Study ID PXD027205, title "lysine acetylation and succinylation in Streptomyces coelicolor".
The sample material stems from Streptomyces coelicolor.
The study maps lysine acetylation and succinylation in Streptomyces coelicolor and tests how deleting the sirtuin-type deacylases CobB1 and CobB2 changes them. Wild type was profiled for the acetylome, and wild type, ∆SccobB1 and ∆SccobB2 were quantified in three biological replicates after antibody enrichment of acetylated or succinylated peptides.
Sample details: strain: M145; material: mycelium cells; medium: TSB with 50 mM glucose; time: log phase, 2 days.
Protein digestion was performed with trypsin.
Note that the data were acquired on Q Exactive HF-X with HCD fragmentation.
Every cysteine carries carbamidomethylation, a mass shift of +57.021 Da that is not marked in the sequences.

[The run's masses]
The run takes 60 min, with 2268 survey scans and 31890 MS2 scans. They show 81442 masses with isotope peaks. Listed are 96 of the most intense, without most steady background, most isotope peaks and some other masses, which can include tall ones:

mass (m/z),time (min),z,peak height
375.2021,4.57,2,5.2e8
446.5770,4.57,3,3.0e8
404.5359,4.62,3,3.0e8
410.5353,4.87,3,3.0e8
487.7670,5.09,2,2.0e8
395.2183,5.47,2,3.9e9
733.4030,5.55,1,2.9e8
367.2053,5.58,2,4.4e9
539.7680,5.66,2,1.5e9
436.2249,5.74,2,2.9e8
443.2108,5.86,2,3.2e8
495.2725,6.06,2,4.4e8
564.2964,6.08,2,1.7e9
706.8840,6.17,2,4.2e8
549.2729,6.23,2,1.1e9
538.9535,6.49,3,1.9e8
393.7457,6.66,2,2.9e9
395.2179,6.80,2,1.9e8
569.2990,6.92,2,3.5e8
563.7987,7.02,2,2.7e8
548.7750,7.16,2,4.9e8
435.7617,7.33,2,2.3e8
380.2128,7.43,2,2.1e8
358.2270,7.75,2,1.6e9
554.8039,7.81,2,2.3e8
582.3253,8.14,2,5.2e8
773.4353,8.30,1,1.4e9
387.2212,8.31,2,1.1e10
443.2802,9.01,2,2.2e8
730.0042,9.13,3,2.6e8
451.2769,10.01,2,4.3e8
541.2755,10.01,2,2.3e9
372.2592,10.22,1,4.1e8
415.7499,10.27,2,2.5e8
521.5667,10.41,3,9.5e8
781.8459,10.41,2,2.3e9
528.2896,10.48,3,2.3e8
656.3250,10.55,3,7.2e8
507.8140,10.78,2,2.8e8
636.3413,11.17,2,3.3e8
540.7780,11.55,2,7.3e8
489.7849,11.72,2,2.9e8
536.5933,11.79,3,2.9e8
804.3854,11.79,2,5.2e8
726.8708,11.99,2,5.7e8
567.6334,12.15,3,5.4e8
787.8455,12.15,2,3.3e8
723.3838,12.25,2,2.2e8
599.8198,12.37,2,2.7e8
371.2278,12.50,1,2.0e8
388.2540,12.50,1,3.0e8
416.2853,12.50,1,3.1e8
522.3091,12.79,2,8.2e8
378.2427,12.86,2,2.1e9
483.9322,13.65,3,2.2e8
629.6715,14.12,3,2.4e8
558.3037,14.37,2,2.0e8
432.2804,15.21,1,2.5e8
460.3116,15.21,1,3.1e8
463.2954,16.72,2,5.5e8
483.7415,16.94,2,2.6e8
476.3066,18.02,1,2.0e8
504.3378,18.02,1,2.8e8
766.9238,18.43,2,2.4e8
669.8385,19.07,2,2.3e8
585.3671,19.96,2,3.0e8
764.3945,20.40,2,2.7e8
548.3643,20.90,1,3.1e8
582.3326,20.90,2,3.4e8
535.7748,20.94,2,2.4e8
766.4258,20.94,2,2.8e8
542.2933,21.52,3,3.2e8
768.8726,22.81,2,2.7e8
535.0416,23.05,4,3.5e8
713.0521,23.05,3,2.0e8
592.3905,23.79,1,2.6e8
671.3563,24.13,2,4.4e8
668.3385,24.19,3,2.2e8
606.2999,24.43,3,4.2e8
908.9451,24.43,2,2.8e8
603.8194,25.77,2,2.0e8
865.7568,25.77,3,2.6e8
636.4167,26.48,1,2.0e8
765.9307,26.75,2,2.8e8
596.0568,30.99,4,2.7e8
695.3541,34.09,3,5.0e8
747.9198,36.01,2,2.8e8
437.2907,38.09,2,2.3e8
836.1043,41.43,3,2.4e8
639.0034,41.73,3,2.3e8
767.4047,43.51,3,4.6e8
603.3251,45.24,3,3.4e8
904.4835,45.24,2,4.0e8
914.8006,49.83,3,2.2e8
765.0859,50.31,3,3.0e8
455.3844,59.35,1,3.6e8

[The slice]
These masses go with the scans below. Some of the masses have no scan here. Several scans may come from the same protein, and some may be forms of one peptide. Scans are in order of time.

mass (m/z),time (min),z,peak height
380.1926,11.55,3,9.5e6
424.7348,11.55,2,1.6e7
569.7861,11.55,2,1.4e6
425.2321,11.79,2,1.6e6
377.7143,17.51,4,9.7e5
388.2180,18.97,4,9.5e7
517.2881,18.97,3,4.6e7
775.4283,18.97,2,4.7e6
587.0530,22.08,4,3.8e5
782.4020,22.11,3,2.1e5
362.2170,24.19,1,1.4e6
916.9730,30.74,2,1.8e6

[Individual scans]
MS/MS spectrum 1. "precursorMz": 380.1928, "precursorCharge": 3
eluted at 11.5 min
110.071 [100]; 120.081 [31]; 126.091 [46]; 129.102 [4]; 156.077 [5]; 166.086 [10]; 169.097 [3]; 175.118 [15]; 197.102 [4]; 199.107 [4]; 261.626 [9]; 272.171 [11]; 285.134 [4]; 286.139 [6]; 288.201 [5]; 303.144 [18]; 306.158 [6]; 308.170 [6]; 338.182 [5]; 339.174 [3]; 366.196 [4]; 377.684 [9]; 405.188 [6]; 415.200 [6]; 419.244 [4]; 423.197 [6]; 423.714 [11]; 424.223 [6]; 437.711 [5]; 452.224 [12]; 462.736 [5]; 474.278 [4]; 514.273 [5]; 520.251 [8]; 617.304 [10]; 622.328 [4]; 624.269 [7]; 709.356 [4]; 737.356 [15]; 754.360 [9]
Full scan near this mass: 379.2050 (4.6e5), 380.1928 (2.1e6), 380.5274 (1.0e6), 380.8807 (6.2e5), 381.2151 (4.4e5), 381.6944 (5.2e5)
Matches:
1. VDK(ac)HSNLHF 99%
From: Large ribosomal subunit protein uL1 (rplA, P48950)
Fragment annotation:
y1	166.086
y2	303.144
y5	617.304
y6	754.360
y6^2	377.684
y7^2	462.736
y8^2	520.251
y2-H2O	285.134
int(DK(ac))	286.139
int(K(ac)H)	308.170
int(DK(ac)H)	423.197
int(HSNL)	452.224
imm(H)	110.071
imm(F)	120.081
imm(K(ac)-NH3)	126.091

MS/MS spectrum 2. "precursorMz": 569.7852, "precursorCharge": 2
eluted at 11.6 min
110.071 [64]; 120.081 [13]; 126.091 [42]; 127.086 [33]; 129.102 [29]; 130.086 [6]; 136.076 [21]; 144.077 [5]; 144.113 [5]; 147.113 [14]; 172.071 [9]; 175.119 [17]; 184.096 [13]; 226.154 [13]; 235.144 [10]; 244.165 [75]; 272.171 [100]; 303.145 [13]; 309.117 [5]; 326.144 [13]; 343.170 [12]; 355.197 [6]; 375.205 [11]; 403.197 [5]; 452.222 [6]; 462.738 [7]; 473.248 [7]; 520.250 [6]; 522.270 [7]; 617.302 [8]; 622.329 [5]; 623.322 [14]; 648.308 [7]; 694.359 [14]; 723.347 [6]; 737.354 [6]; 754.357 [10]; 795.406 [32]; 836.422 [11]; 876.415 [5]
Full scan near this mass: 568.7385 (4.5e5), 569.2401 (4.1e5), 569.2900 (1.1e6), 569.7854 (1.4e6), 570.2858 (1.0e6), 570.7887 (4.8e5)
Same neutral mass as scan 1, in a different charge state and at about the same time. Shared peaks include that scan's y2, y5, y6, y7^2 and y8^2.
Matches:
1. VDK(ac)HSNLHF 90%
From: Large ribosomal subunit protein uL1 (rplA, P48950)
Fragment annotation:
y2	303.145
y5	617.302
y6	754.357
y7^2	462.738
y8^2	520.250
b4	522.270
b6	723.347
b7	836.422
int(HSNL)	452.222
imm(H)	110.071
imm(F)	120.081
imm(K(ac)-NH3)	126.091

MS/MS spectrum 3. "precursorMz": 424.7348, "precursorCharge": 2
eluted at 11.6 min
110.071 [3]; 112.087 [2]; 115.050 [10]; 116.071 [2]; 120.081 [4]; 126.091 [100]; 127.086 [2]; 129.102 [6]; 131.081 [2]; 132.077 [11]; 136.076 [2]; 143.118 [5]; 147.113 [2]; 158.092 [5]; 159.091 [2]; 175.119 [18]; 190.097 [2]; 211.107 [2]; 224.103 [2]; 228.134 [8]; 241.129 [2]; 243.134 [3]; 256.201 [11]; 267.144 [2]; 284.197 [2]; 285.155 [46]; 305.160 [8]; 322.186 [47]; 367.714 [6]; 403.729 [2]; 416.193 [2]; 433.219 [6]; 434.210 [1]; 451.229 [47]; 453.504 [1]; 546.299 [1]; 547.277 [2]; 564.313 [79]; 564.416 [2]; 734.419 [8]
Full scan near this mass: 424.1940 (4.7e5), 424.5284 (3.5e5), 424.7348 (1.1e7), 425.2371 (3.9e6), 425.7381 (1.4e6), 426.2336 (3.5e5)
Matches:
1. GGK(ac)IEFR 95%
From: Large ribosomal subunit protein uL1 (rplA, P48950)
Fragment annotation:
y1	175.119
y2	322.186
y3	451.229
y4	564.313
y5	734.419
y5^2	367.714
b2	115.050
b3	285.155
y1-NH3	158.092
y2-NH3	305.160
y3-H2O	433.219
y4-H2O	546.299
b3-H2O	267.144
int(GK(ac))	228.134
int(IE)	243.134
int(K(ac)I-CO)	256.201
int(K(ac)I)	284.197
imm(R-NH3)	112.087
imm(F)	120.081
imm(K(ac)-NH3)	126.091
imm(K(ac))	143.118

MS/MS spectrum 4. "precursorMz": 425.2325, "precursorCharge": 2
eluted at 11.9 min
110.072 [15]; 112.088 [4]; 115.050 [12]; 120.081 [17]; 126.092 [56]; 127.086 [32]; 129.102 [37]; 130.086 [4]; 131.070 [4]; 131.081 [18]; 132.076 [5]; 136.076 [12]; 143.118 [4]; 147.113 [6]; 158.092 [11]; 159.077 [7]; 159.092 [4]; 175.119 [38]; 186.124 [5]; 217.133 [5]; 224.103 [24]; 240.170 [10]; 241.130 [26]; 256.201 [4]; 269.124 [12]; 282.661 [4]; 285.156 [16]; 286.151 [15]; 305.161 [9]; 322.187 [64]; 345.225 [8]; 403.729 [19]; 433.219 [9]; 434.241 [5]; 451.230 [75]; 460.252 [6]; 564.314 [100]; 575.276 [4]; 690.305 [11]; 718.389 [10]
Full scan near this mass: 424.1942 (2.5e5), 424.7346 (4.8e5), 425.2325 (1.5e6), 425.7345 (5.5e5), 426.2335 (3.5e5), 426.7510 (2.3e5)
Matches:
1. GGK(ac)IEFR via the M+1 peak 90%
From: Large ribosomal subunit protein uL1 (rplA, P48950)
Fragment annotation:
y1	175.119
y2	322.187
y3	451.230
y4	564.314
y4^2	282.661
b2	115.050
b3	285.156
y1-NH3	158.092
y2-NH3	305.161
y3-H2O	433.219
imm(R-NH3)	112.088
imm(F)	120.081
imm(K(ac)-NH3)	126.092
imm(K(ac))	143.118

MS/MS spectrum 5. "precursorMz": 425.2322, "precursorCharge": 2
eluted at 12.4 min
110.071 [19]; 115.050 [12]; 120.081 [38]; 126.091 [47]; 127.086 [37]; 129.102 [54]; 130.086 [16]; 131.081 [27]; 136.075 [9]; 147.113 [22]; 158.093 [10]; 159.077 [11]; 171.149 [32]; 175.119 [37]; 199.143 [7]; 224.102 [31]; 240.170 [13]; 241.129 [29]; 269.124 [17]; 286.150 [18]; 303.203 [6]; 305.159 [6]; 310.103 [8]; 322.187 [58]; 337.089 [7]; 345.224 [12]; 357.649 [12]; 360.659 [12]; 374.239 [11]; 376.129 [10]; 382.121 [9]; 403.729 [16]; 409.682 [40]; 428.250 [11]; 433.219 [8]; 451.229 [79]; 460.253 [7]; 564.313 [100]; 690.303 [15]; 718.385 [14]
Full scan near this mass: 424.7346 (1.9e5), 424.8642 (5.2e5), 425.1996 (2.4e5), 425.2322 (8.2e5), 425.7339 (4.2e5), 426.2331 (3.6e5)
Matches:
1. GGK(ac)IEFR via the M+1 peak 90%
From: Large ribosomal subunit protein uL1 (rplA, P48950)
Fragment annotation:
y1	175.119
y2	322.187
y3	451.229
y4	564.313
b2	115.050
y1-NH3	158.093
y2-NH3	305.159
y3-H2O	433.219
imm(F)	120.081
imm(K(ac)-NH3)	126.091

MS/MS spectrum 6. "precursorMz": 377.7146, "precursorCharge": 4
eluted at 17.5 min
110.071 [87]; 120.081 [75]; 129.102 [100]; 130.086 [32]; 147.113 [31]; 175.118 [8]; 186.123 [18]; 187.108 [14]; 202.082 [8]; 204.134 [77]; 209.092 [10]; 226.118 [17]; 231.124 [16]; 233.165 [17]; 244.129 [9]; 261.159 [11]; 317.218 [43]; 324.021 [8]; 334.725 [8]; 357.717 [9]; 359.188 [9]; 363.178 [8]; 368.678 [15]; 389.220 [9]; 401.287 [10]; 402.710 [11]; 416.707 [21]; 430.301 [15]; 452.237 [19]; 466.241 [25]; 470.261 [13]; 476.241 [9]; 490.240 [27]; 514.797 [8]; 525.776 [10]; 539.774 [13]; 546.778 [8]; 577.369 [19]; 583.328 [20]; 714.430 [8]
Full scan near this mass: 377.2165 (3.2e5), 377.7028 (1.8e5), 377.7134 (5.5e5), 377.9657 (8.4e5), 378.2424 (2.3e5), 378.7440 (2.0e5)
Matches:
1. VDKHSNLHFIIGK 99%
From: Large ribosomal subunit protein uL1 (rplA, P48950)
Fragment annotation:
y1	147.113
y2	204.134
y3	317.218
y4	430.301
y5	577.369
y6	714.430
y6^2	357.717
y9^2	514.797
y10^2	583.328
y10^3	389.220
y12^3	470.261
b8^2	466.241
b9^2	539.774
y1-H2O	129.102
y1-NH3	130.086
y2-H2O	186.123
a2	187.108
int(SN)	202.082
int(FI-CO)	233.165
int(DK)	244.129
int(FI)	261.159
imm(H)	110.071
imm(F)	120.081

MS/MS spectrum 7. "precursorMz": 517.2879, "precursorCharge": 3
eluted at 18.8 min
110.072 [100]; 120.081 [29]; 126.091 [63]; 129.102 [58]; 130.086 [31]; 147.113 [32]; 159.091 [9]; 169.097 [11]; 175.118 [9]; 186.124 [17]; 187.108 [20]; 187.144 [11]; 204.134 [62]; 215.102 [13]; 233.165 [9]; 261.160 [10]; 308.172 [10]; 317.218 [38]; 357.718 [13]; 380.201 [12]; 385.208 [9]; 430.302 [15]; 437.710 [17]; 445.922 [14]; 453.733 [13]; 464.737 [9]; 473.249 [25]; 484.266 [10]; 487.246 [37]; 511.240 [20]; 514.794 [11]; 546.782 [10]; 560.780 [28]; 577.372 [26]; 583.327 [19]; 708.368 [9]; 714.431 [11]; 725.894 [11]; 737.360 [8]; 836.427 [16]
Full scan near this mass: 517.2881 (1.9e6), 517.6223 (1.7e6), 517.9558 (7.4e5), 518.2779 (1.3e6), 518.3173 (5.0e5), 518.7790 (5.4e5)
Relative to scan 6, the neutral mass is about 42.01 Da heavier. Recurring here: scan 6's y2, y3, y4, y5, y6, y6^2, y9^2 and y10^2. Shifted by that mass, divided by the ion's charge: scan 6's b8^2 to 487.246, b9^2 to 560.780, y12^3 to 484.266.
Matches:
1. VDK(ac)HSNLHFIIGK 99%
From: Large ribosomal subunit protein uL1 (rplA, P48950)
Fragment annotation:
y1	147.113
y2	204.134
y3	317.218
y4	430.302
y5	577.372
y6	714.431
y6^2	357.718
y9^2	514.794
y10^2	583.327
y11^3	445.922
y12^2	725.894
y12^3	484.266
b2	215.102
b3	385.208
b7	836.427
b8^2	487.246
b9^2	560.780
y1-H2O	129.102
y1-NH3	130.086
y2-H2O	186.124
a2	187.108
int(FI-CO)	233.165
int(FI)	261.160
int(K(ac)H)	308.172
imm(H)	110.072
imm(F)	120.081
imm(K(ac)-NH3)	126.091

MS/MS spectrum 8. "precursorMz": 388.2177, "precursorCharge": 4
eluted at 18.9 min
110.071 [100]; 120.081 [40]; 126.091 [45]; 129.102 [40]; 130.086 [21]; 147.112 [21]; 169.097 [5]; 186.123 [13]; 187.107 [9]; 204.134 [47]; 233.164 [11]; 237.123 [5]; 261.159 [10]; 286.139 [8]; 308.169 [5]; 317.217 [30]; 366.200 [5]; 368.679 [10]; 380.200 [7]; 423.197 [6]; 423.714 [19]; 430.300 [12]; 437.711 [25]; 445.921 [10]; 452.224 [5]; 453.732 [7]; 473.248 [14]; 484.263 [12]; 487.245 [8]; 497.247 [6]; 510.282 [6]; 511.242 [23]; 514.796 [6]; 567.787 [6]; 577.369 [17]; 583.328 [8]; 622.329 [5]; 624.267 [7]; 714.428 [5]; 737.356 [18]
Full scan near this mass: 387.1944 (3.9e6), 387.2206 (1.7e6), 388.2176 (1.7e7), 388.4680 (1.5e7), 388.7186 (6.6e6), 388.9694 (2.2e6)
The same neutral mass as scan 7, at another charge and at about the same time. Recurring here: that scan's y3, y4, y5, y6, y9^2, y10^2, y11^3 and y12^3.
Matches:
1. VDK(ac)HSNLHFIIGK 98%
From: Large ribosomal subunit protein uL1 (rplA, P48950)
Fragment annotation:
y1	147.112
y2	204.134
y3	317.217
y4	430.300
y5	577.369
y6	714.428
y9^2	514.796
y10^2	583.328
y11^3	445.921
y12^3	484.263
b8^2	487.245
y1-H2O	129.102
y1-NH3	130.086
y2-H2O	186.123
a2	187.107
int(FI-CO)	233.164
int(FI)	261.159
int(DK(ac))	286.139
int(K(ac)H)	308.169
int(DK(ac)H)	423.197
int(HSNL)	452.224
imm(H)	110.071
imm(F)	120.081
imm(K(ac)-NH3)	126.091

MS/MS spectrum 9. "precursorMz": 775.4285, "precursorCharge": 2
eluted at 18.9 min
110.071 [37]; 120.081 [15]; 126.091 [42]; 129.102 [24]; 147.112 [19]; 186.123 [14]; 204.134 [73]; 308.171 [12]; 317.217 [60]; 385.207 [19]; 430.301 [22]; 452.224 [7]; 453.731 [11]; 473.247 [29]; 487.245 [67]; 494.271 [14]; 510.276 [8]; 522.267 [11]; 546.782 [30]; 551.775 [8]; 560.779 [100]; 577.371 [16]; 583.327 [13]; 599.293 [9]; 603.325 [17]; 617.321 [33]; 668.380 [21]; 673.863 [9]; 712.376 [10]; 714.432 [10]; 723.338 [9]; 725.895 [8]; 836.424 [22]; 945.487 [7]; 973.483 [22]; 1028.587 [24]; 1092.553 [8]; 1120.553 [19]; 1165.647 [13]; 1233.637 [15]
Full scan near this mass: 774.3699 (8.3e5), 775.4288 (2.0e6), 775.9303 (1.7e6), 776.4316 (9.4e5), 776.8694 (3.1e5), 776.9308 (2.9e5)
Same neutral mass as scan 7, in a different charge state and at about the same time. Shared peaks include scan 7's y1, y2, y3, y4, y5, y6, y10^2 and y12^2.
Matches:
1. VDK(ac)HSNLHFIIGK 99%
From: Large ribosomal subunit protein uL1 (rplA, P48950)
Fragment annotation:
y1	147.112
y2	204.134
y3	317.217
y4	430.301
y5	577.371
y6	714.432
y9	1028.587
y10	1165.647
y10^2	583.327
y11^2	668.380
y12^2	725.895
b3	385.207
b4	522.267
b6	723.338
b7	836.424
b8	973.483
b8^2	487.245
b9	1120.553
b9^2	560.779
b10	1233.637
b10^2	617.321
b11^2	673.863
y1-H2O	129.102
y2-H2O	186.123
b9-H2O^2	551.775
a4	494.271
a8	945.487
a9	1092.553
int(K(ac)H)	308.171
int(HSNL)	452.224
imm(H)	110.071
imm(F)	120.081
imm(K(ac)-NH3)	126.091

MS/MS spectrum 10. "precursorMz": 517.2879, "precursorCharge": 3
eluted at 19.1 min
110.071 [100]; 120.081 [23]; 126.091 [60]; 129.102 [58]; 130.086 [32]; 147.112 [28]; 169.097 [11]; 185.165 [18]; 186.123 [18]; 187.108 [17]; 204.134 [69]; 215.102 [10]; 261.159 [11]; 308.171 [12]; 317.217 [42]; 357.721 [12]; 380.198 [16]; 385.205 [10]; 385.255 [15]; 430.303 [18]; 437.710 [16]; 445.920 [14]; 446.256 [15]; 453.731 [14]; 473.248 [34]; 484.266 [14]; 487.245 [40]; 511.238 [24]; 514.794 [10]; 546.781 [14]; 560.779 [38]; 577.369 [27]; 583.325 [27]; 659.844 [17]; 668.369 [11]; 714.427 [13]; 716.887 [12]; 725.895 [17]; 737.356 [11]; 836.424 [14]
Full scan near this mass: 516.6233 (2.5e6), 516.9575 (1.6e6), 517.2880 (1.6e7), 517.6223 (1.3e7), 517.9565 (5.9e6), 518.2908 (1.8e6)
Same precursor as scan 7 and at about the same time. Shared peaks include scan 7's y5, y6, y6^2, y9^2, y10^2, y11^3, y12^2 and y12^3.
Matches:
1. VDK(ac)HSNLHFIIGK 99%
From: Large ribosomal subunit protein uL1 (rplA, P48950)
Fragment annotation:
y1	147.112
y2	204.134
y3	317.217
y4	430.303
y5	577.369
y6	714.427
y6^2	357.721
y9^2	514.794
y10^2	583.325
y11^3	445.920
y12^2	725.895
y12^3	484.266
b2	215.102
b3	385.205
b7	836.424
b8^2	487.245
b9^2	560.779
y1-H2O	129.102
y1-NH3	130.086
y2-H2O	186.123
y12-H2O^2	716.887
a2	187.108
int(FI)	261.159
int(K(ac)H)	308.171
imm(H)	110.071
imm(F)	120.081
imm(K(ac)-NH3)	126.091
y11^3 isotope	446.256

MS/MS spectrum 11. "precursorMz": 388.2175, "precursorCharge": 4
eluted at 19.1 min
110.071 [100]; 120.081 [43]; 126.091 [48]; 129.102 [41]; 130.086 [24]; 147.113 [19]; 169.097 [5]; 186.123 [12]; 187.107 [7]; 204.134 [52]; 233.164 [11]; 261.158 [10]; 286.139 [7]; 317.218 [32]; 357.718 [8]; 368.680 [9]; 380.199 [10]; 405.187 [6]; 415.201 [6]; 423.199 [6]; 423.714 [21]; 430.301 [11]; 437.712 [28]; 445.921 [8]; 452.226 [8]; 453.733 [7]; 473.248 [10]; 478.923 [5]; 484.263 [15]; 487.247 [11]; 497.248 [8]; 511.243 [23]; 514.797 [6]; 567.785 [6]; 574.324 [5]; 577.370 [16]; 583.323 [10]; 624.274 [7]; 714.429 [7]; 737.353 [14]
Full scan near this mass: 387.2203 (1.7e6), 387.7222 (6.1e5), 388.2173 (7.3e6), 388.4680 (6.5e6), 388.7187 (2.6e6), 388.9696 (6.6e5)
Same precursor as scan 8 and at about the same time. Recurring here: that scan's y3, y4, y5, y6, y9^2, y10^2, y11^3 and y12^3.
Matches:
1. VDK(ac)HSNLHFIIGK 98%
From: Large ribosomal subunit protein uL1 (rplA, P48950)
Fragment annotation:
y1	147.113
y2	204.134
y3	317.218
y4	430.301
y5	577.370
y6	714.429
y6^2	357.718
y9^2	514.797
y10^2	583.323
y11^3	445.921
y12^3	484.263
b8^2	487.247
y1-H2O	129.102
y1-NH3	130.086
y2-H2O	186.123
y10-H2O^2	574.324
a2	187.107
int(FI-CO)	233.164
int(FI)	261.158
int(DK(ac))	286.139
int(DK(ac)H)	423.199
int(HSNL)	452.226
imm(H)	110.071
imm(F)	120.081
imm(K(ac)-NH3)	126.091

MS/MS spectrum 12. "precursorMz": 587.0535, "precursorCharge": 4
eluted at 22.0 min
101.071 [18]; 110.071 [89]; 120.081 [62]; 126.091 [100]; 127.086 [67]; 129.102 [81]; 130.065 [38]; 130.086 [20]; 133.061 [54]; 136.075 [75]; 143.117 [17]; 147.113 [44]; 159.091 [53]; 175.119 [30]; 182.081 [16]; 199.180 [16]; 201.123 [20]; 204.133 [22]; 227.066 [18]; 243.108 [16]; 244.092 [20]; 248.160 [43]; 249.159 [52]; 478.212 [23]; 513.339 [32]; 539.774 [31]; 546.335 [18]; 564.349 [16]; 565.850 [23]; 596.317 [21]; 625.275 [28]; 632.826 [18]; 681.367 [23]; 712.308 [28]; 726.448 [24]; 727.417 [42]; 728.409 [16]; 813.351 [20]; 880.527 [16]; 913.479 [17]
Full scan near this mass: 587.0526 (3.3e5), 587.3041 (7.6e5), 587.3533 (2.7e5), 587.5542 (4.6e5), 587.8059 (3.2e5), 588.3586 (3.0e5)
Matches:
1. VDKHSNLHFIIGK(ac)TSFDDTK via the M+1 peak 90%
From: Large ribosomal subunit protein uL1 (rplA, P48950)
Fragment annotation:
y1	147.113
y2	248.160
y4	478.212
y5	625.275
y6	712.308
y7	813.351
b9^2	539.774
b10^2	596.317
b12^2	681.367
y1-H2O	129.102
y1-NH3	130.086
imm(H)	110.071
imm(F)	120.081
imm(K(ac)-NH3)	126.091
imm(K(ac))	143.117

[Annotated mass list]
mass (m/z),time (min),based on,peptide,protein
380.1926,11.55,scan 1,VDK(ac)HSNLHF,rplA
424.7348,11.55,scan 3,GGK(ac)IEFR,rplA
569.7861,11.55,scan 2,VDK(ac)HSNLHF,rplA
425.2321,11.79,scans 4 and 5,GGK(ac)IEFR via the M+1 peak,rplA
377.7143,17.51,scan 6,VDKHSNLHFIIGK,rplA
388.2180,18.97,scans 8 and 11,VDK(ac)HSNLHFIIGK,rplA
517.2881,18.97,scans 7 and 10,VDK(ac)HSNLHFIIGK,rplA
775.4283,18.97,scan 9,VDK(ac)HSNLHFIIGK,rplA
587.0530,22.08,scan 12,VDKHSNLHFIIGK(ac)TSFDDTK via the M+1 peak,rplA
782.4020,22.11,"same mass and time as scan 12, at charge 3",VDKHSNLHFIIGK(ac)TSFDDTK via the M+1 peak,rplA
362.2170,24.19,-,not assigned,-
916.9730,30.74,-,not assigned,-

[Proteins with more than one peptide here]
- Scans 1, 2, 3, 4, 5, 6, 7, 8, 9, 10, 11 and 12: 4 peptides of Large ribosomal subunit protein uL1 (rplA, P48950). These scans cover residues 158-184 of its 241 residues.